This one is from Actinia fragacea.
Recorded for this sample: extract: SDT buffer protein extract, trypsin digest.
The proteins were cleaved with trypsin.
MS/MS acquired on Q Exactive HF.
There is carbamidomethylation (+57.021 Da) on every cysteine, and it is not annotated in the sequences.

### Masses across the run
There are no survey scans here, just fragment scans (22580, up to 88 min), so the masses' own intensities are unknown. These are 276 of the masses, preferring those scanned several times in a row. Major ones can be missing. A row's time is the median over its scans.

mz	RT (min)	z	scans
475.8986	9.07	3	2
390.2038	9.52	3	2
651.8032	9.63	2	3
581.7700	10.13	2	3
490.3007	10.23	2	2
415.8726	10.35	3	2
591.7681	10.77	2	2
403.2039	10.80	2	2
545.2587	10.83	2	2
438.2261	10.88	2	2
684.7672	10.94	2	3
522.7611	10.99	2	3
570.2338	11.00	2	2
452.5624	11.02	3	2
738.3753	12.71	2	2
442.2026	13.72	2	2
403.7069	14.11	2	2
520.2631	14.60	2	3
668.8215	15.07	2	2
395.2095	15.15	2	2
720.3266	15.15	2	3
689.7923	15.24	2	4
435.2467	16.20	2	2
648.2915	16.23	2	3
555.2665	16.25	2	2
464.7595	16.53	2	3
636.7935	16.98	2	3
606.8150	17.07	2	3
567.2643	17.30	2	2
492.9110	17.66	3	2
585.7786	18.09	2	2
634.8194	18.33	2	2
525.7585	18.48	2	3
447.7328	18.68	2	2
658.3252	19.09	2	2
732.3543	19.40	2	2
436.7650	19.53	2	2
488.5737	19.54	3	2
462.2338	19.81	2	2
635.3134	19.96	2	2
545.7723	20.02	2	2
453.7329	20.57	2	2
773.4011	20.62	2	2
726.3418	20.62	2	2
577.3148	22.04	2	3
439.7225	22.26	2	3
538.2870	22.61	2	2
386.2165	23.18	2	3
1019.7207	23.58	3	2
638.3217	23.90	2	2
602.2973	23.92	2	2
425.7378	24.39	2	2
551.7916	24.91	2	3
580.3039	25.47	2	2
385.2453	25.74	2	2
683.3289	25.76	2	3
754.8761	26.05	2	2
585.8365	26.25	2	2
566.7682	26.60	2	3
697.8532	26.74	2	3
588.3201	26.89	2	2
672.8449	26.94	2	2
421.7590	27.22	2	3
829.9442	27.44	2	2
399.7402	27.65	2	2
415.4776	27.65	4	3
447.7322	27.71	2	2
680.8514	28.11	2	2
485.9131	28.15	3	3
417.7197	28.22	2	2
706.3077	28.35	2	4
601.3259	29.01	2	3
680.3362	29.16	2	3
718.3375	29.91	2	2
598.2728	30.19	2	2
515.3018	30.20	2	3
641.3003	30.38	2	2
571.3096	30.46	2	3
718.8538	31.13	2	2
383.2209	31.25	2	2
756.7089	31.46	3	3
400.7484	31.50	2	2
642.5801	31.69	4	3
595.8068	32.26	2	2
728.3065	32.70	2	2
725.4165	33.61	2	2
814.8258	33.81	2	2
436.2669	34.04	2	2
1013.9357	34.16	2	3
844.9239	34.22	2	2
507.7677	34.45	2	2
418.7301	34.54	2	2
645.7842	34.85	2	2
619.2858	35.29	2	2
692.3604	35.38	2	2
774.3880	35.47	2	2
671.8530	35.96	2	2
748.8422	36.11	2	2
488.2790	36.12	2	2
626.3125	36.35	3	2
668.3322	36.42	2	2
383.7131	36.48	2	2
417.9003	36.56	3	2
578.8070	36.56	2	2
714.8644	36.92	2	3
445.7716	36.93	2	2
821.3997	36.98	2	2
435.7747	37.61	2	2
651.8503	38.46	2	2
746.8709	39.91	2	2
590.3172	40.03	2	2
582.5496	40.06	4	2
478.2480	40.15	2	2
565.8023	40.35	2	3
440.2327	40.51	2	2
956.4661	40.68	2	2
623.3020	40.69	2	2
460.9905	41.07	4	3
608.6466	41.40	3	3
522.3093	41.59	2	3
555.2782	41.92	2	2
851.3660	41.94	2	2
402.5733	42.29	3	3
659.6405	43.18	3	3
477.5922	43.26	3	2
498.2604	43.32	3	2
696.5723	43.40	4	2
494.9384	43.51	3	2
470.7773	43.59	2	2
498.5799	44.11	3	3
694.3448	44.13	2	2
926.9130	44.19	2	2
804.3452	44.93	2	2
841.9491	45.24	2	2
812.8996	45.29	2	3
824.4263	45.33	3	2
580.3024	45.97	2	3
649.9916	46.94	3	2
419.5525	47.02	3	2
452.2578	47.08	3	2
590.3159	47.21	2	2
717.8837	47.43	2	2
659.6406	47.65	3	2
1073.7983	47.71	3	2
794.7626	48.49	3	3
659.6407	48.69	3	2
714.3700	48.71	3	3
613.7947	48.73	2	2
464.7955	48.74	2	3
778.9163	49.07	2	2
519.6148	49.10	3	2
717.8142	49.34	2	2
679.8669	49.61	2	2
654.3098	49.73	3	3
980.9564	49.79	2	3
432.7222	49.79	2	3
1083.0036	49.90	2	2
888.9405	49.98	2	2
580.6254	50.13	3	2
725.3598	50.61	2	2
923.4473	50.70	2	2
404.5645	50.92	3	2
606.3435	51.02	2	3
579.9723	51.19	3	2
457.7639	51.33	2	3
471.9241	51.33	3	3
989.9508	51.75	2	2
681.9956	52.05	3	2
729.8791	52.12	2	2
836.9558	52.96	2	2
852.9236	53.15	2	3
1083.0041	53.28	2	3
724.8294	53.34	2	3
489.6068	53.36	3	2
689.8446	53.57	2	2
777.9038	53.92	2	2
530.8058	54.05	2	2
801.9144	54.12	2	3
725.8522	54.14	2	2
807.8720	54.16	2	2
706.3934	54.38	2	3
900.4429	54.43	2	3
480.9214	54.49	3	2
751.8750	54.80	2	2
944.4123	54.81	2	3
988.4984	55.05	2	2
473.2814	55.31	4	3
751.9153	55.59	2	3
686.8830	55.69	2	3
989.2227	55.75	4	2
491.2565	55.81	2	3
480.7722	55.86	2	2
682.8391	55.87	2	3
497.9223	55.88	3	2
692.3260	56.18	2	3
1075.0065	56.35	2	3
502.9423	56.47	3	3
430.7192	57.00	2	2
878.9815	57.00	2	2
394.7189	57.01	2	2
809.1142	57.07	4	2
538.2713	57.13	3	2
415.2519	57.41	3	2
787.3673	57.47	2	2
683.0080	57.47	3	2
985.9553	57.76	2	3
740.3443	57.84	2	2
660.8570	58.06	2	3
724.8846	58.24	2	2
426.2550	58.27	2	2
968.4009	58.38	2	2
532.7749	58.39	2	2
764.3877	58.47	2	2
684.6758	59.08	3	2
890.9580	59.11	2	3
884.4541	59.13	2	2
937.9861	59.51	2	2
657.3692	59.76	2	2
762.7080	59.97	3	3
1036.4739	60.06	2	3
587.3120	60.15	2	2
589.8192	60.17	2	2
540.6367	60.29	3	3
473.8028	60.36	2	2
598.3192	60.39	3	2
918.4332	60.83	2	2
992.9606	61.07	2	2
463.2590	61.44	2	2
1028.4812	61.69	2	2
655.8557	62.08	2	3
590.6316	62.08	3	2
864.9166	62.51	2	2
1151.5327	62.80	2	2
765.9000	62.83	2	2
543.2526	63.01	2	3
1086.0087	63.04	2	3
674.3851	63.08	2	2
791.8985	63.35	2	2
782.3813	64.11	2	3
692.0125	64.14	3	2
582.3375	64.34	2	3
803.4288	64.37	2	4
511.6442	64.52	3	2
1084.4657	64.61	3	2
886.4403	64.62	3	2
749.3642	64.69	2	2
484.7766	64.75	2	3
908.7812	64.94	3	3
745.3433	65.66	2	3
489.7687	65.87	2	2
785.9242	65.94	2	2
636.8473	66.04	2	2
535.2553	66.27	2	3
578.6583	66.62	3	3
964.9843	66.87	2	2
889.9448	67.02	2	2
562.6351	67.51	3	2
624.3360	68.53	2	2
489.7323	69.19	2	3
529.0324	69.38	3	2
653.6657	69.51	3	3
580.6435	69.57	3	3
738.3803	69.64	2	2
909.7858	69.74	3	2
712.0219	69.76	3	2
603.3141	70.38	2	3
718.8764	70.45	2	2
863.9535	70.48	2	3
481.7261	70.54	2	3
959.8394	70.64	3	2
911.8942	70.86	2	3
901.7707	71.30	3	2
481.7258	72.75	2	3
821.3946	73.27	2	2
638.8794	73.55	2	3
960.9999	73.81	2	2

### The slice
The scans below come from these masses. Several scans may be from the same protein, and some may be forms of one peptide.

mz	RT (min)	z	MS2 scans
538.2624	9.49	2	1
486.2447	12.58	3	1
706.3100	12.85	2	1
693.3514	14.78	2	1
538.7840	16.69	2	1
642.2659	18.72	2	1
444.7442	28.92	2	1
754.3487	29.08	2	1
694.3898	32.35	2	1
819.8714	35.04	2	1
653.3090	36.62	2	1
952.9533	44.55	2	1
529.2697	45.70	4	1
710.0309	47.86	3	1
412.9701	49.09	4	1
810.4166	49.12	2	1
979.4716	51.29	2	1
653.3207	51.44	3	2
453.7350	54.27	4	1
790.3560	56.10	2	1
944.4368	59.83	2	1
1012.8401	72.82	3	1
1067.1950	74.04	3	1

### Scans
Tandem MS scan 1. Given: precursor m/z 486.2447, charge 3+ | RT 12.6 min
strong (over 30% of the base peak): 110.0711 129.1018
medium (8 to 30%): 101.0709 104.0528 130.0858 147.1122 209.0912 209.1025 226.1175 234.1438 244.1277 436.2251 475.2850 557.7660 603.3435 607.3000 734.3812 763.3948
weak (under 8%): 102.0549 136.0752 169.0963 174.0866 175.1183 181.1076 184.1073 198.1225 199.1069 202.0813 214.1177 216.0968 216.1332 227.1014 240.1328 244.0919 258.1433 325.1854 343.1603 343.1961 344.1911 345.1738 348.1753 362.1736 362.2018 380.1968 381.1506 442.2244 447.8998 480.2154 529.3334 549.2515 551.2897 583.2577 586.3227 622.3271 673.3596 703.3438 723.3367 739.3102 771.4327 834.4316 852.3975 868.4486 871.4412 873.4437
Annotated peaks:
imm Q: 101.0709
imm E: 102.0549
imm M: 104.0528
imm H: 110.0711
y1-H2O+: 129.1018
y1-NH3+: 130.0858
y1+: 147.1122
int(VN): 214.1177
int(QS): 216.0968
a2+: 216.1332
b2-H2O+: 226.1175
b2-NH3+: 227.1014
y2+: 234.1438
int(NE): 244.0919
b2+: 244.1277
b3-H2O+: 325.1854
int(VNE): 343.1603
b3+: 343.1961
y3-H2O+: 344.1911
y3-NH3+: 345.1738
b6++: 362.1736
y3+: 362.2018
int(NEH): 381.1506
y7++: 436.2251
y11+++: 447.8998
y4+: 475.2850
int(VNEH): 480.2154
y9-NH3++: 549.2515
y9++: 557.7660
y5-NH3+: 586.3227
y5+: 603.3435
y10++: 607.3000
b6+: 723.3367
y6+: 734.3812
y7+: 871.4412
Peptide call: DKVNEHMQLQSK, probability 99%
Source protein: Rootletin-like isoform X2 (LOC116290534, A0A6P8HLA1, Actinia tenebrosa)

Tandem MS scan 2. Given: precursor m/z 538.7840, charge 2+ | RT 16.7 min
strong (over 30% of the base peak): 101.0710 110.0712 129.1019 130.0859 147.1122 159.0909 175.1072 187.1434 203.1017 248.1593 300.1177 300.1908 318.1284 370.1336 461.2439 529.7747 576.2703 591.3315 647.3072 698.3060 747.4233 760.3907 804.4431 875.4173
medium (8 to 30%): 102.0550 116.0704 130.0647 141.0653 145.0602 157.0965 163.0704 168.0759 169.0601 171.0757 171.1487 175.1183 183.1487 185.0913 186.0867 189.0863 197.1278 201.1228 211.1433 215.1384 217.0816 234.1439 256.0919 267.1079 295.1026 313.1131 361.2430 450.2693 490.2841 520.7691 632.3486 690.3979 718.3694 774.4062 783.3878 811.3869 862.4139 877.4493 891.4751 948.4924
Annotated peaks:
a1+: 101.0710
imm E: 102.0550
y1-H2O+: 129.1019
y1-NH3+: 130.0859
y1+: 147.1122
b2-H2O+: 168.0759
b2-NH3+: 169.0601
b2+: 186.0867
y2+: 248.1593
b3-NH3+: 256.0919
b4-NH3+: 313.1131
y3+: 361.2430
b5-NH3+: 370.1336
y4+: 490.2841
p-H2O++: 529.7747
y5+: 591.3315
y6+: 690.3979
b8-H2O+: 698.3060
y7+: 747.4233
y8+: 804.4431
b9-H2O+: 811.3869
y9+: 891.4751
y10+: 948.4924
Peptide call: QGSGGVTELTK, probability 99%
Source protein: Intraflagellar transport protein 57 homolog (LOC116303133, A0A6P8IPT5, Actinia tenebrosa)

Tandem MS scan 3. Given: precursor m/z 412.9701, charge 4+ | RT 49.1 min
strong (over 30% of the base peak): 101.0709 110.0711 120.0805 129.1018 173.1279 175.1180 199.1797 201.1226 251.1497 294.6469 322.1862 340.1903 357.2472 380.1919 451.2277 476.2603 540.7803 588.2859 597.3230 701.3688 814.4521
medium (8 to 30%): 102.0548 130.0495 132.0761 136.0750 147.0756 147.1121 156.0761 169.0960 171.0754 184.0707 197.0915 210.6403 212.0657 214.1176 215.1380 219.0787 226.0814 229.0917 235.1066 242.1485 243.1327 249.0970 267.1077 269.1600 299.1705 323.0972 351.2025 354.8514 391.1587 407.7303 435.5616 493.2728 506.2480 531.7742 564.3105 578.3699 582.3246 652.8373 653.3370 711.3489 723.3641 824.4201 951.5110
Annotated peaks:
imm Q: 101.0709
imm E: 102.0548
imm H: 110.0711
imm F: 120.0805
y1+: 175.1180
b2-NH3+: 197.0915
b2+: 214.1176
int(LE-CO): 215.1380
int(NN): 229.0917
int(QL): 242.1485
int(LE): 243.1327
int(EH-H2O): 249.0970
int(HL): 251.1497
int(EH): 267.1077
y4++: 294.6469
y2+: 322.1862
int(LEH): 380.1919
y6++: 407.7303
y3+: 451.2277
y7++: 476.2603
int(LEHL): 493.2728
y8-H2O++: 531.7742
y8++: 540.7803
y4+: 588.2859
y9++: 597.3230
y10-NH3++: 652.8373
y10-NH3++ 13C: 653.3370
y5+: 701.3688
y6+: 814.4521
y7+: 951.5110
Peptide call: VNNQLEHLLHEFR, probability 99%
Source protein: Intraflagellar transport protein 57 homolog (LOC116303133, A0A6P8IPT5, Actinia tenebrosa)

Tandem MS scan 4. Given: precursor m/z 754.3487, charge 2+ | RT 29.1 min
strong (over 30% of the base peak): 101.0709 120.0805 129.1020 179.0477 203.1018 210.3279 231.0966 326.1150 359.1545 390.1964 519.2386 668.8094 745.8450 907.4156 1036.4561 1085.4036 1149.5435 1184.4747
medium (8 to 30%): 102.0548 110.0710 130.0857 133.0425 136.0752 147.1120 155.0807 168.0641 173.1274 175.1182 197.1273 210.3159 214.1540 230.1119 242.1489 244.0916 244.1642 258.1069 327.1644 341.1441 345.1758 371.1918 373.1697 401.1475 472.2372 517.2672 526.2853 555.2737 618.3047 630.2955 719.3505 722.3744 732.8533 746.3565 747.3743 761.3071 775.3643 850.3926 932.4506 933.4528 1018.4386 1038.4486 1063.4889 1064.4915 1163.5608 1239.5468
Annotated peaks:
imm Q: 101.0709
imm E: 102.0548
y1-H2O+: 129.1020
y1-NH3+: 130.0857
y1+: 147.1120
a2+: 203.1018
int(QI-CO): 214.1540
int(EQ-CO): 230.1119
b2+: 231.0966
int(QI): 242.1489
int(EN): 244.0916
int(EQ): 258.1069
b3-H2O+: 341.1441
b3+: 359.1545
int(EQI): 371.1918
y3-NH3+: 373.1697
y3+: 390.1964
b4+: 472.2372
y4+: 519.2386
y5+: 618.3047
y11-H2O++: 630.2955
y6+: 719.3505
y7+: 850.3926
y8+: 907.4156
y9-H2O+: 1018.4386
y9+: 1036.4561
y10+: 1149.5435
Peptide call: TEQIEGMTVENEK, probability 99%
Source protein: Rootletin-like isoform X2 (LOC116290534, A0A6P8HLA1, Actinia tenebrosa)

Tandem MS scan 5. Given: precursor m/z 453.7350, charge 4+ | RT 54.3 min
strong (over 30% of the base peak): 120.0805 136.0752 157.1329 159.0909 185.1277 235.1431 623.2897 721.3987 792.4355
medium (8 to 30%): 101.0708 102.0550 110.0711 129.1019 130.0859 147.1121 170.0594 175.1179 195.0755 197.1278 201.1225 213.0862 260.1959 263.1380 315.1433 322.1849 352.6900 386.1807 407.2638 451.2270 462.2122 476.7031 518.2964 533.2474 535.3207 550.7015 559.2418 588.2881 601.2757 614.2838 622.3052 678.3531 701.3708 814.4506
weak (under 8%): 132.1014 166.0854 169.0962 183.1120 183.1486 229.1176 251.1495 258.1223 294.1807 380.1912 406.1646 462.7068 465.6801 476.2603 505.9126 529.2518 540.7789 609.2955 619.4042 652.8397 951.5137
Relative to scan 3, this peptide measures about 163.06 Da heavier. The peaks in common include that scan's y2+, y3+, y4+, y5+, y6+, y7+, y7++ and y8++.
Annotated peaks:
imm Q: 101.0708
imm E: 102.0550
imm H: 110.0711
imm F: 120.0805
imm Y: 136.0752
y1+: 175.1179
a2+: 235.1431
b2+: 263.1380
y2+: 322.1849
int(LEH): 380.1912
y3+: 451.2270
y7++: 476.2603
y8++: 540.7789
y4+: 588.2881
b5-H2O+: 601.2757
y10-NH3++: 652.8397
y5+: 701.3708
y6+: 814.4506
y7+: 951.5137
Peptide call: YVNNQLEHLLHEFR, probability 99%
Source protein: Intraflagellar transport protein 57 homolog (LOC116303133, A0A6P8IPT5, Actinia tenebrosa)

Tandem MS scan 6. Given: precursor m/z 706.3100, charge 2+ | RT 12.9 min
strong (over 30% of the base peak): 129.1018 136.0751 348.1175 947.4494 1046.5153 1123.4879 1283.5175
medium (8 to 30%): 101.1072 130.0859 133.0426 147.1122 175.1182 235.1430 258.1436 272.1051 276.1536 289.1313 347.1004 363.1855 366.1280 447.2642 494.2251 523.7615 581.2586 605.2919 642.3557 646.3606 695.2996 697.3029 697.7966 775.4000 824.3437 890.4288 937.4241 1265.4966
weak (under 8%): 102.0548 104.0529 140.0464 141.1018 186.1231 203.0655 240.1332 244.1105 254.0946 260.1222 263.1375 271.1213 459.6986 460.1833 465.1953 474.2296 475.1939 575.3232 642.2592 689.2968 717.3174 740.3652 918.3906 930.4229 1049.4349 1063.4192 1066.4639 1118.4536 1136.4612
Annotated peaks:
a1+: 101.1072
imm E: 102.0548
imm M: 104.0529
y1-H2O+: 129.1018
y1-NH3+: 130.0859
imm C(cam): 133.0426
y1+: 147.1122
y2-H2O+: 258.1436
b2-H2O+: 271.1213
b2-NH3+: 272.1051
y2+: 276.1536
b2+: 289.1313
int(CGE): 347.1004
int(MSE): 348.1175
y3+: 363.1855
b8++: 459.6986
int(CGEL): 460.1833
b4+: 475.1939
y4+: 494.2251
y5+: 581.2586
y11++: 642.2592
y6+: 695.2996
p-H2O++: 697.3029
p-NH3++: 697.7966
b6+: 717.3174
y7+: 824.3437
b8+: 918.3906
y8+: 937.4241
b9+: 1049.4349
y9+: 1066.4639
b10-H2O+: 1118.4536
y10+: 1123.4879
b10+: 1136.4612
b11+: 1265.4966
y11+: 1283.5175
Peptide call: KCGELENSMSEK, probability 99%
Source protein: Rootletin-like isoform X2 (LOC116290534, A0A6P8HLA1, Actinia tenebrosa)

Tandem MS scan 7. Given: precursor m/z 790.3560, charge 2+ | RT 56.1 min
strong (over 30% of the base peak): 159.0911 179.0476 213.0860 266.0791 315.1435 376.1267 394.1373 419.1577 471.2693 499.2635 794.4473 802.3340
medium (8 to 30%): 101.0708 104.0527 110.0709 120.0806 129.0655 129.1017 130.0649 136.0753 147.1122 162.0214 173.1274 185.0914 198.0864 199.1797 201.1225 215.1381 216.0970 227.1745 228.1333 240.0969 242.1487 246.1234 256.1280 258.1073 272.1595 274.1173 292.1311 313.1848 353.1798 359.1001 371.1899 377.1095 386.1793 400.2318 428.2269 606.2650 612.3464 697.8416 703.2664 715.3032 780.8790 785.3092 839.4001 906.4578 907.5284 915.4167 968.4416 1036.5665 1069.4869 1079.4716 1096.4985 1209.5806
Annotated peaks:
imm Q: 101.0708
imm M: 104.0527
y1+: 179.0476
b2+: 185.0914
a3+: 228.1333
b3+: 256.1280
y2+: 266.0791
int(ATV): 272.1595
y3-H2O+: 376.1267
y3-NH3+: 377.1095
y3+: 394.1373
b7+: 703.2664
b8-NH3+: 785.3092
b8+: 802.3340
b9+: 915.4167
b10-H2O+: 968.4416
b11-H2O+: 1069.4869
Peptide call: SPAMSDNVLATVQSC, probability 99%
Source protein: Rootletin-like isoform X2 (LOC116290534, A0A6P8HLA1, Actinia tenebrosa)

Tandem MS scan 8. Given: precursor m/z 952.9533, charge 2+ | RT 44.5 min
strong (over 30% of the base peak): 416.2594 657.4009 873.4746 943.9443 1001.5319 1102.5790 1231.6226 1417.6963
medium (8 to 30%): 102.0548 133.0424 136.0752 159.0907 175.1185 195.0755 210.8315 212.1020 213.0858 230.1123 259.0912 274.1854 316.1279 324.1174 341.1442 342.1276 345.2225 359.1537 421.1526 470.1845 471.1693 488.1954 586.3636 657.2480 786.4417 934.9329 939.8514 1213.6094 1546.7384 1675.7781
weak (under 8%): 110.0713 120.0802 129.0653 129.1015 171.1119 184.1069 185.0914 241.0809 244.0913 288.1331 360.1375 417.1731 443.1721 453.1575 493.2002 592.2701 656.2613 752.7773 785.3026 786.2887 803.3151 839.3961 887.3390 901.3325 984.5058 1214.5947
Annotated peaks:
imm E: 102.0548
int(AG): 129.0653
imm W: 159.0907
int(GI): 171.1119
y1+: 175.1185
b2-H2O+: 212.1020
b2-NH3+: 213.0858
b2+: 230.1123
int(EE-H2O): 241.0809
int(EE): 259.0912
y2+: 274.1854
int(EW-CO): 288.1331
int(EW): 316.1279
b3-H2O+: 341.1442
b3-NH3+: 342.1276
y3+: 345.2225
b3+: 359.1537
int(TEE): 360.1375
y4+: 416.2594
int(WET): 417.1731
b4-H2O+: 470.1845
b4-NH3+: 471.1693
b4+: 488.1954
y6+: 586.3636
b5-H2O+: 656.2613
b5-NH3+: 657.2480
y7+: 657.4009
b6-H2O+: 785.3026
b6-NH3+: 786.2887
y8+: 786.4417
b6+: 803.3151
y9+: 873.4746
b7-NH3+: 887.3390
p-H2O++: 943.9443
y10-NH3+: 984.5058
y10+: 1001.5319
y11+: 1102.5790
y12-H2O+: 1213.6094
y12-NH3+: 1214.5947
y12+: 1231.6226
y13+: 1417.6963
y14+: 1546.7384
y15+: 1675.7781
Peptide call: QTEEWETQSEAGIAAVR, probability 99%
Source protein: Rootletin-like isoform X2 (LOC116290534, A0A6P8HLA1, Actinia tenebrosa)

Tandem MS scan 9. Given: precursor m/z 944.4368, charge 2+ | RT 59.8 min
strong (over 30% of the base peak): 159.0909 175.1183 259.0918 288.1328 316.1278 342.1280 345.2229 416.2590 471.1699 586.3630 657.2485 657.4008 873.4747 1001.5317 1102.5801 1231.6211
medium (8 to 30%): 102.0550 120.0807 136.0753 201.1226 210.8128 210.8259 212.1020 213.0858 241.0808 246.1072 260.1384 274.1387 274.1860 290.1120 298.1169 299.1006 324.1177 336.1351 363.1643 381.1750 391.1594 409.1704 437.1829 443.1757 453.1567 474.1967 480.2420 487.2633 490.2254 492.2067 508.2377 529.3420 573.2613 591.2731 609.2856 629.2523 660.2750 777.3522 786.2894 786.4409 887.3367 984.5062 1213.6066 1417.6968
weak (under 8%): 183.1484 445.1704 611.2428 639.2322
Against scan 8, this peptide measures about 17.03 Da lighter. The peaks in common include that scan's y6+, y7+, y8+, y9+, y10+, y11+, y12+ and y13+. Shifted by that mass: scan 8's b2+ to 213.0858, b3+ to 342.1280, b4+ to 471.1699, b6+ to 786.2894.
Annotated peaks:
imm E: 102.0550
imm W: 159.0909
y1+: 175.1183
b2+: 213.0858
int(EE-H2O): 241.0808
int(EE): 259.0918
y2+: 274.1860
int(EW-CO): 288.1328
int(EW-H2O): 298.1169
int(EW): 316.1278
b3-H2O+: 324.1177
b3+: 342.1280
y3+: 345.2229
y4+: 416.2590
a4+: 443.1757
int(EEW): 445.1704
b4-H2O+: 453.1567
b4+: 471.1699
y5+: 529.3420
y6+: 586.3630
a5+: 629.2523
b5-H2O+: 639.2322
b5+: 657.2485
y7+: 657.4008
b6+: 786.2894
y8+: 786.4409
y9+: 873.4747
b7+: 887.3367
y10-NH3+: 984.5062
y10+: 1001.5317
y11+: 1102.5801
y12-H2O+: 1213.6066
y12+: 1231.6211
y13+: 1417.6968
Peptide call: [Gln->pyro-Glu]-QTEEWETQSEAGIAAVR, probability 99%
Source protein: Rootletin-like isoform X2 (LOC116290534, A0A6P8HLA1, Actinia tenebrosa)

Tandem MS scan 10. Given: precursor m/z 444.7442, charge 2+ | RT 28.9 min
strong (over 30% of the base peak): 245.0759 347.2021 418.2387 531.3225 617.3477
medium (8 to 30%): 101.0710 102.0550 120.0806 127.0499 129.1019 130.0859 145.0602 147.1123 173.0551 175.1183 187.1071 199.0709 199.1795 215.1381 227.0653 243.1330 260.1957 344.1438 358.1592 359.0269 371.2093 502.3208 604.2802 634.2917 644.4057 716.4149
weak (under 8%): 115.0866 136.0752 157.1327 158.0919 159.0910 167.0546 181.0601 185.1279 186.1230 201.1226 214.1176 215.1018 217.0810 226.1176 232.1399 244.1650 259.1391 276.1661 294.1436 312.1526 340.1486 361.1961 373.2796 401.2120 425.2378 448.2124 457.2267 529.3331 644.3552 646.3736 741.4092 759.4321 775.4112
Annotated peaks:
a1+: 102.0550
int(LA-CO): 157.1327
y1-NH3+: 158.0919
y1+: 175.1183
int(LA): 185.1279
a2+: 217.0810
b2-H2O+: 227.0653
b2+: 245.0759
y2-NH3+: 259.1391
y2+: 276.1661
b3-H2O+: 340.1486
y3+: 347.2021
b3+: 358.1592
y4-NH3+: 401.2120
y4+: 418.2387
y5+: 531.3225
y6+: 644.4057
y7+: 759.4321
Peptide call: EDLLAATR, probability 99%
Source protein: Rootletin-like isoform X2 (LOC116290534, A0A6P8HLA1, Actinia tenebrosa)

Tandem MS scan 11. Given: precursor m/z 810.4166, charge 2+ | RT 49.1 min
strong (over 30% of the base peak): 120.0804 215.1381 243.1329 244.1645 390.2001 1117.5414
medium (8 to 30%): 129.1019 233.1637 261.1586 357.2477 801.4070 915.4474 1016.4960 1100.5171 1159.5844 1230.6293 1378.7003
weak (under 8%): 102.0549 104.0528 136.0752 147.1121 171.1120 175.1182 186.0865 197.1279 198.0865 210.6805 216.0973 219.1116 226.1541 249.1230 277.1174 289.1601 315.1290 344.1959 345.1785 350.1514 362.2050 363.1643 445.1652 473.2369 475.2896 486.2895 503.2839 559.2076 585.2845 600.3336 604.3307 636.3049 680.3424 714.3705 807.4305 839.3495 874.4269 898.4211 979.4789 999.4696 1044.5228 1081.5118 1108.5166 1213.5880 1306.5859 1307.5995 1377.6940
Annotated peaks:
imm E: 102.0549
imm F: 120.0804
y1-H2O+: 129.1019
y1+: 147.1121
int(TN-H2O): 198.0865
a2+: 215.1381
int(TN): 216.0973
y2-H2O+: 226.1541
int(FL-CO): 233.1637
b2+: 243.1329
y2+: 244.1645
int(EF-CO): 249.1230
int(FL): 261.1586
int(EF): 277.1174
y3+: 357.2477
a3+: 362.2050
b3+: 390.2001
int(SNNE): 445.1652
a4+: 475.2896
y4+: 486.2895
b4+: 503.2839
y5+: 600.3336
b5+: 604.3307
y12-H2O++: 680.3424
y6+: 714.3705
y7+: 801.4070
y8-NH3+: 898.4211
y8+: 915.4474
y9-NH3+: 999.4696
y9+: 1016.4960
y10-NH3+: 1100.5171
y10+: 1117.5414
y11+: 1230.6293
y12+: 1377.6940
y12+ 13C: 1378.7003
Peptide call: LEFLTTNSNNELPK, probability 99%
Source protein: Uncharacterized protein CG3556-like (LOC116294067, A0A6P8HQS4, Actinia tenebrosa)

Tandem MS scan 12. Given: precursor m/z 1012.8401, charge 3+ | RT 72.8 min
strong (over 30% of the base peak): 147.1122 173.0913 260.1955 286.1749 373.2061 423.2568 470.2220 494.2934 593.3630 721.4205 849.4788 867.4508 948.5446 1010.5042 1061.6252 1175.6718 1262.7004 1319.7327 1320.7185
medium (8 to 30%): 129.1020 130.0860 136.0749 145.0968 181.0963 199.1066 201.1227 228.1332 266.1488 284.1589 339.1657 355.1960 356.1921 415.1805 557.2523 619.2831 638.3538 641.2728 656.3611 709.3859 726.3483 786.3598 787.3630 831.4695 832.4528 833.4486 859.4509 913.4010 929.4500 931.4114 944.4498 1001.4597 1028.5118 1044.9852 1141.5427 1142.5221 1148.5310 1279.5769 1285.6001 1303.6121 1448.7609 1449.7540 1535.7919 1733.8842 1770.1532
Annotated peaks:
y1-H2O+: 129.1020
y1-NH3+: 130.0860
imm Y: 136.0749
a2+: 145.0968
y1+: 147.1122
b2+: 173.0913
int(PT-H2O): 181.0963
int(PT): 199.1066
int(IS): 201.1227
int(NL): 228.1332
y2+: 260.1955
int(PSV-H2O): 266.1488
int(PSV): 284.1589
b3+: 286.1749
b4-H2O+: 355.1960
int(VQQ): 356.1921
b4+: 373.2061
int(PTSE): 415.1805
y3+: 423.2568
int(PSVAD): 470.2220
y4+: 494.2934
int(PSVADS): 557.2523
y5+: 593.3630
b7-H2O+: 638.3538
b7+: 656.3611
b8-H2O+: 709.3859
y6+: 721.4205
y7-NH3+: 832.4528
y7+: 849.4788
y16++: 867.4508
b10+: 929.4500
y8+: 948.5446
b11-H2O+: 1010.5042
b11+: 1028.5118
y9+: 1061.6252
b12-H2O+: 1141.5427
y10+: 1175.6718
y11+: 1262.7004
b14-H2O+: 1285.6001
b14+: 1303.6121
y12+: 1319.7327
y13+: 1448.7609
y13+ 13C: 1449.7540
y14+: 1535.7919
y16+: 1733.8842
Peptide call: TAISPSVADSVMGSPTSEGSNLVQQVAYLK, probability 99%
Source protein: Rootletin-like isoform X2 (LOC116290534, A0A6P8HLA1, Actinia tenebrosa)

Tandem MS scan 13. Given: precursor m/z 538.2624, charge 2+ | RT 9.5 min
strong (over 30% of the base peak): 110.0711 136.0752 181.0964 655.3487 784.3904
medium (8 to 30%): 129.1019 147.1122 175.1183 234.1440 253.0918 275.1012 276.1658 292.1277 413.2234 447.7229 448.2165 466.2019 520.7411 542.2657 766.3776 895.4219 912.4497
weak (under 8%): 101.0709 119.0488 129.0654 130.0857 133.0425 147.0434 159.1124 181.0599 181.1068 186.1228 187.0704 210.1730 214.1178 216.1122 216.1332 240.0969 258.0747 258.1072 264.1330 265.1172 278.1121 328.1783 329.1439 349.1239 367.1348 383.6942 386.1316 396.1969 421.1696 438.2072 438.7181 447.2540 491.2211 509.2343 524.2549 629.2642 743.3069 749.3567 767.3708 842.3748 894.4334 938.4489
Annotated peaks:
imm Q: 101.0709
imm H: 110.0711
imm Y: 136.0752
y1+: 175.1183
int(QE-H2O): 240.0969
int(QE): 258.1072
a2+: 264.1330
b2-NH3+: 275.1012
y2+: 276.1658
b2+: 292.1277
y5++: 328.1783
y6-H2O++: 383.6942
y3-NH3+: 396.1969
y3+: 413.2234
b3+: 421.1696
y7-H2O++: 447.7229
y7-NH3++: 448.2165
int(ELEH): 509.2343
y4-H2O+: 524.2549
y4+: 542.2657
y5+: 655.3487
y6-H2O+: 766.3776
y6-NH3+: 767.3708
y6+: 784.3904
y7-H2O+: 894.4334
y7-NH3+: 895.4219
y7+: 912.4497
Peptide call: YQELEHTR, probability 99%
Source protein: Rootletin-like isoform X2 (LOC116290534, A0A6P8HLA1, Actinia tenebrosa)

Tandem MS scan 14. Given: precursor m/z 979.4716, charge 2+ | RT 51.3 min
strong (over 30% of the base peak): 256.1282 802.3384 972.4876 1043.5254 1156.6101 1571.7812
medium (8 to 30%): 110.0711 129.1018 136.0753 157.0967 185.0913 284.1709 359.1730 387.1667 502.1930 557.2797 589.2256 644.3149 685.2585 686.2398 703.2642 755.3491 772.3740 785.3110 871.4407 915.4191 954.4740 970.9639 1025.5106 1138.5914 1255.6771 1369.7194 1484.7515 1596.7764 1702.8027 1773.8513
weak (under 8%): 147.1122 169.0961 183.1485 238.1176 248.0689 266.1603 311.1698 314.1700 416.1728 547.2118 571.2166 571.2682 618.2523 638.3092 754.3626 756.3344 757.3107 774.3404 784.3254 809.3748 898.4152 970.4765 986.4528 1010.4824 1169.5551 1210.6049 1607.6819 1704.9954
Compared with scan 7, the neutral mass is about 378.23 Da heavier. The peaks in common include that scan's b2+, b3+, b7+, b8+ and b9+. Moved by the same mass: that scan's y1+ to 557.2797 (y4+ here), y2+ to 644.3149 (y5+ here), y3+ to 772.3740 (y6+ here).
Annotated peaks:
imm H: 110.0711
y1-H2O+: 129.1018
y1+: 147.1122
a2+: 157.0967
int(PA): 169.0961
b2+: 185.0913
b3-H2O+: 238.1176
int(SC): 248.0689
b3+: 256.1282
y2-H2O+: 266.1603
y2+: 284.1709
a4+: 359.1730
b4+: 387.1667
int(SDNV): 416.1728
int(PAMSD): 502.1930
y4+: 557.2797
b6-H2O+: 571.2166
b6+: 589.2256
y5+: 644.3149
b7-H2O+: 685.2585
b7-NH3+: 686.2398
b7+: 703.2642
y6-H2O+: 754.3626
y6-NH3+: 755.3491
y6+: 772.3740
a8+: 774.3404
b8-H2O+: 784.3254
b8-NH3+: 785.3110
b8+: 802.3384
y7+: 871.4407
b9+: 915.4191
y8-H2O+: 954.4740
p-H2O++: 970.4765
p-NH3++: 970.9639
y8+: 972.4876
b10+: 986.4528
y9-H2O+: 1025.5106
y9+: 1043.5254
y10-H2O+: 1138.5914
y10+: 1156.6101
b12-NH3+: 1169.5551
y11+: 1255.6771
y12+: 1369.7194
y13+: 1484.7515
y14+: 1571.7812
y15+: 1702.8027
y16+: 1773.8513
Peptide call: SPAMSDNVLATVQSCIHK, probability 90%
Source protein: Rootletin-like isoform X2 (LOC116290534, A0A6P8HLA1, Actinia tenebrosa)

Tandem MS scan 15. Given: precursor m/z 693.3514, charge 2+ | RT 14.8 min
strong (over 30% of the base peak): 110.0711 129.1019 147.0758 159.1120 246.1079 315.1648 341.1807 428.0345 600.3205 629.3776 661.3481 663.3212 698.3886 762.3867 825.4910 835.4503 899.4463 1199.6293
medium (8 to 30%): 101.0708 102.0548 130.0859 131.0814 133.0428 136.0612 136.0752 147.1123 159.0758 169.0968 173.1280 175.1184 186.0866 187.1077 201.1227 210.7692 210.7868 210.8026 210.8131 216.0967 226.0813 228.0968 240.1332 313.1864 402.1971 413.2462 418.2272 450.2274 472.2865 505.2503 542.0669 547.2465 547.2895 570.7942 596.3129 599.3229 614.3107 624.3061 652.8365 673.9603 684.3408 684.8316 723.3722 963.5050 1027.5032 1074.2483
Annotated peaks:
imm Q: 101.0708
imm H: 110.0711
a2+: 131.0814
b2+: 159.0758
y1+: 175.1184
b3-H2O+: 228.0968
b3+: 246.1079
b4-H2O+: 341.1807
y7-CH4SO++: 418.2272
y7++: 450.2274
y9++: 570.7942
a6+: 596.3129
y5-CH4SO+: 599.3229
y10++: 614.3107
b6+: 624.3061
p-CH4SO++: 661.3481
y5+: 663.3212
p-H2O++: 684.3408
p-NH3++: 684.8316
y6-CH4SO+: 698.3886
b7+: 723.3722
y6+: 762.3867
y7-CH4SO+: 835.4503
y7+: 899.4463
y8-CH4SO+: 963.5050
y8+: 1027.5032
Peptide call: SASLQHVNNM[Oxidation]IR, probability 99%
Source protein: Rootletin-like isoform X2 (LOC116290534, A0A6P8HLA1, Actinia tenebrosa)

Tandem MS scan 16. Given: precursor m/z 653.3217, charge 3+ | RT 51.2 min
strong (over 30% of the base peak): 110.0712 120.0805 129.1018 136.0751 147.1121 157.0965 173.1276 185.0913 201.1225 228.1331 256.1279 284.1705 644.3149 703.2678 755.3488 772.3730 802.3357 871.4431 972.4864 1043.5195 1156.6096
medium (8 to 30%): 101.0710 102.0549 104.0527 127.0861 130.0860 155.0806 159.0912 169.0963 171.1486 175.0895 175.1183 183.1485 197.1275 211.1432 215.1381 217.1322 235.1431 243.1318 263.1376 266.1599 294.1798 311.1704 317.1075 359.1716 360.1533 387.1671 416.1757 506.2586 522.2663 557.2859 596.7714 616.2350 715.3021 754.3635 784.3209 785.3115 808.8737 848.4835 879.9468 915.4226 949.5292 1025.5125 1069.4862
The same neutral mass as scan 14, in a different charge state and at about the same time. Recurring here: scan 14's y2+, y4+, y5+, y6+, y7+, y8+, y9+ and y10+.
Annotated peaks:
imm Q: 101.0710
imm M: 104.0527
imm H: 110.0712
y1-H2O+: 129.1018
y1-NH3+: 130.0860
y1+: 147.1121
a2+: 157.0965
int(PA): 169.0963
int(TV-CO): 173.1276
b2+: 185.0913
int(TV): 201.1225
a3+: 228.1331
b3+: 256.1279
y2-H2O+: 266.1599
y2+: 284.1705
int(SDN): 317.1075
a4+: 359.1716
b4+: 387.1671
int(SDNV): 416.1757
y9++: 522.2663
y4+: 557.2859
int(PAMSDN): 616.2350
y5+: 644.3149
b7+: 703.2678
y6-H2O+: 754.3635
y6-NH3+: 755.3488
y6+: 772.3730
b8-H2O+: 784.3209
b8-NH3+: 785.3115
b8+: 802.3357
y7+: 871.4431
b9+: 915.4226
y8+: 972.4864
y9-H2O+: 1025.5125
y9+: 1043.5195
b11-H2O+: 1069.4862
y10+: 1156.6096
Peptide call: SPAMSDNVLATVQSCIHK, probability 98%
Source protein: Rootletin-like isoform X2 (LOC116290534, A0A6P8HLA1, Actinia tenebrosa)

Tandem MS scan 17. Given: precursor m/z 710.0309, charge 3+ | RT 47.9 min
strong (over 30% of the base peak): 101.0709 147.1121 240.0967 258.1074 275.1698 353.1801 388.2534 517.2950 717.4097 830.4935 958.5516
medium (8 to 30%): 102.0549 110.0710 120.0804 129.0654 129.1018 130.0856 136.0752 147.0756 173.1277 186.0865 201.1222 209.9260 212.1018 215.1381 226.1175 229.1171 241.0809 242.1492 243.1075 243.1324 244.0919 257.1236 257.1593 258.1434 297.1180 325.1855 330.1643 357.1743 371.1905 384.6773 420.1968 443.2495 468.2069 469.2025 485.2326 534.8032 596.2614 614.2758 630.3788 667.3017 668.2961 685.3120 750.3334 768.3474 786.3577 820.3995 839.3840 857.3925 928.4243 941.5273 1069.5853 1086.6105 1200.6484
Annotated peaks:
imm Q: 101.0709
a1+: 102.0549
y1-H2O+: 129.1018
y1-NH3+: 130.0856
y1+: 147.1121
int(LS-CO): 173.1277
int(AN): 186.0865
int(LS): 201.1222
int(LE-CO): 215.1381
int(LD): 229.1171
b2-H2O+: 240.0967
b2-NH3+: 241.0809
int(QL): 242.1492
int(NQ): 243.1075
int(LE): 243.1324
int(DQ): 244.0919
int(QQ): 257.1236
y2-H2O+: 257.1593
b2+: 258.1074
y2-NH3+: 258.1434
y2+: 275.1698
int(SLE): 330.1643
b3-H2O+: 353.1801
int(QLD): 357.1743
b3+: 371.1905
y3+: 388.2534
int(LSLE): 443.2495
b4-H2O+: 468.2069
int(QLDQ): 485.2326
y4+: 517.2950
y9-H2O++: 534.8032
b5-H2O+: 596.2614
b5+: 614.2758
y5+: 630.3788
b6-H2O+: 667.3017
b6+: 685.3120
y6+: 717.4097
b7-H2O+: 768.3474
b7+: 786.3577
y7+: 830.4935
b8-H2O+: 839.3840
b8+: 857.3925
b9+: 928.4243
y8-NH3+: 941.5273
y8+: 958.5516
y9-NH3+: 1069.5853
y9+: 1086.6105
y10+: 1200.6484
Peptide call: EQLDQATAANQQLSLEIQK, probability 99%
Source protein: Rootletin-like isoform X2 (LOC116290534, A0A6P8HLA1, Actinia tenebrosa)

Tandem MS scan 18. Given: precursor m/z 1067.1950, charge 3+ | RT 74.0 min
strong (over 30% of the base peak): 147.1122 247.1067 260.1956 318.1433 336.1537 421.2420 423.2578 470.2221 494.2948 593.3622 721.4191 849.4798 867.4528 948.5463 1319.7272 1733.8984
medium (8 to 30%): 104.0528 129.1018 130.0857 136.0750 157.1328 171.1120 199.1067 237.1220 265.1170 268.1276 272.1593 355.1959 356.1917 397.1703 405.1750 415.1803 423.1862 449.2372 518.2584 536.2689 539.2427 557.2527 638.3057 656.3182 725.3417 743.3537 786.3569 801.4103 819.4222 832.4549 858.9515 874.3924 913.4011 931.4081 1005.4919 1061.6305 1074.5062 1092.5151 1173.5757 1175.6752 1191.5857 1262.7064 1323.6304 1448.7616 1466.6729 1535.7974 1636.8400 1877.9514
Against scan 12, this peptide measures about 163.06 Da heavier. Shared peaks include scan 12's y9+, y10+, y11+, y12+, y13+, y14+, y16+ and y16++. Moved by the same mass: scan 12's b2+ to 336.1537 (b3+ here), b3+ to 449.2372 (b4+ here), b4+ to 536.2689 (b5+ here), b7+ to 819.4222 (b8+ here), b10+ to 1092.5151 (b11+ here).
Annotated peaks:
imm M: 104.0528
y1-H2O+: 129.1018
y1-NH3+: 130.0857
imm Y: 136.0750
y1+: 147.1122
int(VA): 171.1120
int(PT): 199.1067
a2+: 237.1220
b2-H2O+: 247.1067
y2+: 260.1956
b2+: 265.1170
int(AIS): 272.1593
b3-H2O+: 318.1433
b3+: 336.1537
int(PSVA): 355.1959
int(VQQ): 356.1917
int(PTSE): 415.1803
a4+: 421.2420
y3+: 423.2578
b4+: 449.2372
int(PSVAD): 470.2221
y4+: 494.2948
b5-H2O+: 518.2584
b5+: 536.2689
int(PSVADS): 557.2527
y5+: 593.3622
y6+: 721.4191
b8-H2O+: 801.4103
b8+: 819.4222
y7-NH3+: 832.4549
y7+: 849.4798
y16++: 867.4528
y8+: 948.5463
b10+: 1005.4919
y9+: 1061.6305
b11-H2O+: 1074.5062
b11+: 1092.5151
b12-H2O+: 1173.5757
y10+: 1175.6752
b12+: 1191.5857
y11+: 1262.7064
y12+: 1319.7272
y13+: 1448.7616
b15+: 1466.6729
y14+: 1535.7974
y15+: 1636.8400
y16+: 1733.8984
y18+: 1877.9514
Peptide call: YTAISPSVADSVMGSPTSEGSNLVQQVAYLK, probability 99%
Source protein: Rootletin-like isoform X2 (LOC116290534, A0A6P8HLA1, Actinia tenebrosa)

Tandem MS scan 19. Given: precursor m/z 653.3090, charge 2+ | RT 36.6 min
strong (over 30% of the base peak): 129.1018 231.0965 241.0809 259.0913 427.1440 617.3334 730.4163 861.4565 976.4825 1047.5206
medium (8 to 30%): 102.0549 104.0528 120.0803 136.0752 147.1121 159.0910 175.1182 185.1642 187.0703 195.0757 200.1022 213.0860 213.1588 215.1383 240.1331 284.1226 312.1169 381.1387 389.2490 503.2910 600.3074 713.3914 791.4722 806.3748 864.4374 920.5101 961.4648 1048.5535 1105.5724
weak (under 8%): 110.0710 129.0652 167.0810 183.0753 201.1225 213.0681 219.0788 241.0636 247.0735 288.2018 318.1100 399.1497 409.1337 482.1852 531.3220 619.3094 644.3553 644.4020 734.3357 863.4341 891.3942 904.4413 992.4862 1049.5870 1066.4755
Annotated peaks:
a1+: 102.0549
imm M: 104.0528
y1+: 175.1182
int(AD): 187.0703
int(TL): 215.1383
int(DM-CO): 219.0788
a2+: 231.0965
b2-H2O+: 241.0809
int(DM): 247.0735
b2+: 259.0913
y2+: 288.2018
b3-H2O+: 312.1169
int(ADM): 318.1100
y3+: 389.2490
b4-H2O+: 427.1440
y4+: 503.2910
y5-NH3+: 600.3074
y5+: 617.3334
y6-NH3+: 713.3914
y6+: 730.4163
y7+: 861.4565
y8+: 976.4825
y9+: 1047.5206
Peptide call: EEADMLNNTLR, probability 99%
Source protein: Rootletin-like isoform X2 (LOC116290534, A0A6P8HLA1, Actinia tenebrosa)
Probable second peptide in the scan: EKGAEFIVLGSR/2 at m/z 653.36, with y5+ 531.3220, y6+ 644.4020, y7+ 791.4722, y8+ 920.5101

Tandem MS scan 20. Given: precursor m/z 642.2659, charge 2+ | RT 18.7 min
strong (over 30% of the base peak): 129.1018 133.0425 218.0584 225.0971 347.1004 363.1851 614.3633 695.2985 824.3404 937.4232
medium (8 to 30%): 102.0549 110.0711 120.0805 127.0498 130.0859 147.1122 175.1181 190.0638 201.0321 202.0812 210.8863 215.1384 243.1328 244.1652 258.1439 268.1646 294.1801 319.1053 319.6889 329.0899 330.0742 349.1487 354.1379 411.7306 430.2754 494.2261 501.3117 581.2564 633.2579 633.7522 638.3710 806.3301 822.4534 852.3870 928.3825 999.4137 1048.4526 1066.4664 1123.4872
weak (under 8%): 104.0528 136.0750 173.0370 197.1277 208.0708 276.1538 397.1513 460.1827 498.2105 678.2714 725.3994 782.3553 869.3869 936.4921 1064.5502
Against scan 6, the neutral mass is about 128.09 Da lighter. Recurring here: scan 6's y3+, y4+, y5+, y6+, y7+, y8+, y9+ and y10+. Shifted by that mass: that scan's b4+ to 347.1004 (b3+ here).
Annotated peaks:
imm E: 102.0549
imm M: 104.0528
y1-H2O+: 129.1018
y1-NH3+: 130.0859
a1+: 133.0425
y1+: 147.1122
a2+: 190.0638
int(NS): 202.0812
int(EL-CO): 215.1384
b2+: 218.0584
int(EL): 243.1328
y2-H2O+: 258.1439
y2+: 276.1538
a3+: 319.1053
b3-H2O+: 329.0899
b3+: 347.1004
y3+: 363.1851
b4+: 460.1827
y4+: 494.2261
y5+: 581.2564
p-H2O++: 633.2579
p-NH3++: 633.7522
y6-NH3+: 678.2714
y6+: 695.2985
y7-H2O+: 806.3301
y7+: 824.3404
y8+: 937.4232
y9-H2O+: 1048.4526
y9+: 1066.4664
y10+: 1123.4872
Peptide call: CGELENSMSEK, probability 99%
Source protein: Rootletin-like isoform X2 (LOC116290534, A0A6P8HLA1, Actinia tenebrosa)

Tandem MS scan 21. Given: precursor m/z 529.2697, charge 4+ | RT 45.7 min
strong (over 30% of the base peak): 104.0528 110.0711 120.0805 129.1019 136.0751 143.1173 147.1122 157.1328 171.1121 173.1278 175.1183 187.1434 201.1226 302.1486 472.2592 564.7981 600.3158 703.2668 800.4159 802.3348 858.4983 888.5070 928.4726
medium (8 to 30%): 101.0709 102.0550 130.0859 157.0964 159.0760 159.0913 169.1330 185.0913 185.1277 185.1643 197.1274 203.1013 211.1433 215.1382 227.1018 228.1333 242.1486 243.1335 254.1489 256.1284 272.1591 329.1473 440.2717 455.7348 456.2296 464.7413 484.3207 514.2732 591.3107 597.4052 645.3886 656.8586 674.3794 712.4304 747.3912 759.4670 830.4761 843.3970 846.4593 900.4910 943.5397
Compared with scan 16, the neutral mass is about 156.11 Da heavier. Shared peaks include that scan's b2+, b3+, b7+ and b8+. Shifted by that mass, divided by the ion's charge: scan 16's y2+ to 440.2717 (y3+ here), y5+ to 800.4159 (y6+ here), y6+ to 928.4726 (y7+ here), y9++ to 600.3158 (y10++ here).
Annotated peaks:
imm Q: 101.0709
imm M: 104.0528
imm H: 110.0711
a2+: 157.0964
y1+: 175.1183
b2+: 185.0913
a3+: 228.1333
int(ATV-H2O): 254.1489
b3+: 256.1284
int(ATV): 272.1591
y3+: 440.2717
y7-H2O++: 455.7348
y7-NH3++: 456.2296
y7++: 464.7413
y8++: 514.2732
y9++: 564.7981
y10-H2O++: 591.3107
y10++: 600.3158
y11++: 656.8586
b7+: 703.2668
y6+: 800.4159
b8+: 802.3348
y7+: 928.4726
Peptide call: SPAMSDNVLATVQSCIHKR, probability 99%
Source protein: Rootletin-like isoform X2 (LOC116290534, A0A6P8HLA1, Actinia tenebrosa)

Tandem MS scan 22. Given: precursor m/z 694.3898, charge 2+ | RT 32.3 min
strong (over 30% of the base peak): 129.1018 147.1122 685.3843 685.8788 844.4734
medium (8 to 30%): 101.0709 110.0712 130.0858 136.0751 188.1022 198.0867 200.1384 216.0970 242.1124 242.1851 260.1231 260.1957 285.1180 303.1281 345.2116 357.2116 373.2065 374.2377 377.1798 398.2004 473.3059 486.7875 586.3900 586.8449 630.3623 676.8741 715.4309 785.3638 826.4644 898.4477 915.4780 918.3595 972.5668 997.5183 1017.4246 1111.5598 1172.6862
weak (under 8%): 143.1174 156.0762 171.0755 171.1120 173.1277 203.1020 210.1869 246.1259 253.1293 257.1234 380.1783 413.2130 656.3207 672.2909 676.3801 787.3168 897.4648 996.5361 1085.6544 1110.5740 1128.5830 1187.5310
Annotated peaks:
a1+: 101.0709
y1-H2O+: 129.1018
y1-NH3+: 130.0858
y1+: 147.1122
a2+: 188.1022
b2-H2O+: 198.0867
b2+: 216.0970
y2-H2O+: 242.1851
y2+: 260.1957
b3-H2O+: 285.1180
b3+: 303.1281
y3-NH3+: 357.2116
y3+: 374.2377
b4-H2O+: 398.2004
y4+: 473.3059
y8++: 486.7875
y5+: 586.3900
y10++: 586.8449
y11++: 630.3623
b6-NH3+: 656.3207
p-H2O++: 685.3843
p-NH3++: 685.8788
y6+: 715.4309
b7-NH3+: 785.3638
y7-H2O+: 826.4644
y7+: 844.4734
b8-H2O+: 897.4648
b8-NH3+: 898.4477
b8+: 915.4780
y8+: 972.5668
b9-H2O+: 996.5361
b9-NH3+: 997.5183
y9+: 1085.6544
b10-H2O+: 1110.5740
b10-NH3+: 1111.5598
b10+: 1128.5830
y10+: 1172.6862
Peptide call: QSSLKEEIVNLK, probability 90%
Source protein: Rootletin-like isoform X2 (LOC116290534, A0A6P8HLA1, Actinia tenebrosa)

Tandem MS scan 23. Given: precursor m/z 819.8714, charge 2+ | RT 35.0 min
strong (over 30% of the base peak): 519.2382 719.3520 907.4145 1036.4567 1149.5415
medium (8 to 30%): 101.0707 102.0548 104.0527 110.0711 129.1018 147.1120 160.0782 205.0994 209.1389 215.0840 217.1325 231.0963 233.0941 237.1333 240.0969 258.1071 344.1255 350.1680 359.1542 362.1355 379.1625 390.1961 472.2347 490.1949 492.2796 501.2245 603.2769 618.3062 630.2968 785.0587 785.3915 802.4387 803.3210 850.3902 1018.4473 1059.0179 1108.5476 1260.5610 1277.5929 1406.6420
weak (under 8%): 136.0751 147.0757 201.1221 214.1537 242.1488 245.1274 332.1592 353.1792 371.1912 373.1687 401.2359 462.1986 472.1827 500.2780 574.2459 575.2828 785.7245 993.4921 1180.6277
Relative to scan 4, the neutral mass is about 131.05 Da heavier. The peaks in common include scan 4's y3+, y4+, y5+, y6+, y7+, y8+, y9+ and y10+. Shifted by that mass: that scan's b2+ to 362.1355 (b3+ here), b3+ to 490.1949 (b4+ here), b4+ to 603.2769 (b5+ here).
Annotated peaks:
imm Q: 101.0707
imm E: 102.0548
imm M: 104.0527
y1-H2O+: 129.1018
y1+: 147.1120
int(TV): 201.1221
a2+: 205.0994
int(QI-CO): 214.1537
b2-H2O+: 215.0840
int(TE): 231.0963
b2+: 233.0941
int(EQ-H2O): 240.0969
int(QI): 242.1488
int(EQ): 258.1071
int(MTV): 332.1592
b3-H2O+: 344.1255
int(EQI-H2O): 353.1792
int(TEQ): 359.1542
b3+: 362.1355
int(EQI): 371.1912
y3-NH3+: 373.1687
y3+: 390.1961
a4+: 462.1986
b4-H2O+: 472.1827
int(TEQI): 472.2347
b4+: 490.1949
y4-H2O+: 501.2245
y4+: 519.2382
a5+: 575.2828
b5+: 603.2769
y5+: 618.3062
y11-H2O++: 630.2968
y6+: 719.3520
y7+: 850.3902
y8+: 907.4145
y9-H2O+: 1018.4473
y9+: 1036.4567
y10+: 1149.5415
y11-NH3+: 1260.5610
y11+: 1277.5929
y12+: 1406.6420
Peptide call: MTEQIEGMTVENEK, probability 99%
Source protein: Rootletin-like isoform X2 (LOC116290534, A0A6P8HLA1, Actinia tenebrosa)

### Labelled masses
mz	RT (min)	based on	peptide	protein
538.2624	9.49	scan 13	YQELEHTR	Rootletin-like isoform X2 (A0A6P8HLA1)
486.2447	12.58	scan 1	DKVNEHMQLQSK	Rootletin-like isoform X2 (A0A6P8HLA1)
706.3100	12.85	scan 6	KCGELENSMSEK	Rootletin-like isoform X2 (A0A6P8HLA1)
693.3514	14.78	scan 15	SASLQHVNNM[Oxidation]IR	Rootletin-like isoform X2 (A0A6P8HLA1)
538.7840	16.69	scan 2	QGSGGVTELTK	Intraflagellar transport protein 57 homolog (A0A6P8IPT5)
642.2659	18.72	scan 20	CGELENSMSEK	Rootletin-like isoform X2 (A0A6P8HLA1)
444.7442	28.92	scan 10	EDLLAATR	Rootletin-like isoform X2 (A0A6P8HLA1)
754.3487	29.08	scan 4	TEQIEGMTVENEK	Rootletin-like isoform X2 (A0A6P8HLA1)
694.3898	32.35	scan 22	QSSLKEEIVNLK	Rootletin-like isoform X2 (A0A6P8HLA1)
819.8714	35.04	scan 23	MTEQIEGMTVENEK	Rootletin-like isoform X2 (A0A6P8HLA1)
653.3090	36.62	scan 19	EEADMLNNTLR	Rootletin-like isoform X2 (A0A6P8HLA1)
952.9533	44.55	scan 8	QTEEWETQSEAGIAAVR	Rootletin-like isoform X2 (A0A6P8HLA1)
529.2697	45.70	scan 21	SPAMSDNVLATVQSCIHKR	Rootletin-like isoform X2 (A0A6P8HLA1)
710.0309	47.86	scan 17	EQLDQATAANQQLSLEIQK	Rootletin-like isoform X2 (A0A6P8HLA1)
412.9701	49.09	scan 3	VNNQLEHLLHEFR	Intraflagellar transport protein 57 homolog (A0A6P8IPT5)
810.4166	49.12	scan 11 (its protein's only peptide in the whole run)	LEFLTTNSNNELPK	Uncharacterized protein CG3556-like (A0A6P8HQS4) (rests on one peptide)
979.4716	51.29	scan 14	SPAMSDNVLATVQSCIHK	Rootletin-like isoform X2 (A0A6P8HLA1)
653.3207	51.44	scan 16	SPAMSDNVLATVQSCIHK	Rootletin-like isoform X2 (A0A6P8HLA1)
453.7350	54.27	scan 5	YVNNQLEHLLHEFR	Intraflagellar transport protein 57 homolog (A0A6P8IPT5)
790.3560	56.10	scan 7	SPAMSDNVLATVQSC	Rootletin-like isoform X2 (A0A6P8HLA1)
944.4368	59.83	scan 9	[Gln->pyro-Glu]-QTEEWETQSEAGIAAVR	Rootletin-like isoform X2 (A0A6P8HLA1)
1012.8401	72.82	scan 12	TAISPSVADSVMGSPTSEGSNLVQQVAYLK	Rootletin-like isoform X2 (A0A6P8HLA1)
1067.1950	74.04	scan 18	YTAISPSVADSVMGSPTSEGSNLVQQVAYLK	Rootletin-like isoform X2 (A0A6P8HLA1)

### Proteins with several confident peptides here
- Scans 1, 4, 6, 7, 8, 9, 10, 12, 13, 14, 15, 16, 17, 18, 19, 20, 21, 22 and 23: 17 peptides of Rootletin-like isoform X2 (LOC116290534, A0A6P8HLA1, Actinia tenebrosa). These scans cover residues 83-90, 124-154, 195-206, 256-286, 393-404, 434-441, 454-481, 542-560, 644-657 and 704-715 of its 2150 residues.
- Scans 2, 3 and 5: 3 peptides of Intraflagellar transport protein 57 homolog (LOC116303133, A0A6P8IPT5, Actinia tenebrosa). These scans cover residues 291-304 and 319-329 of its 415 residues.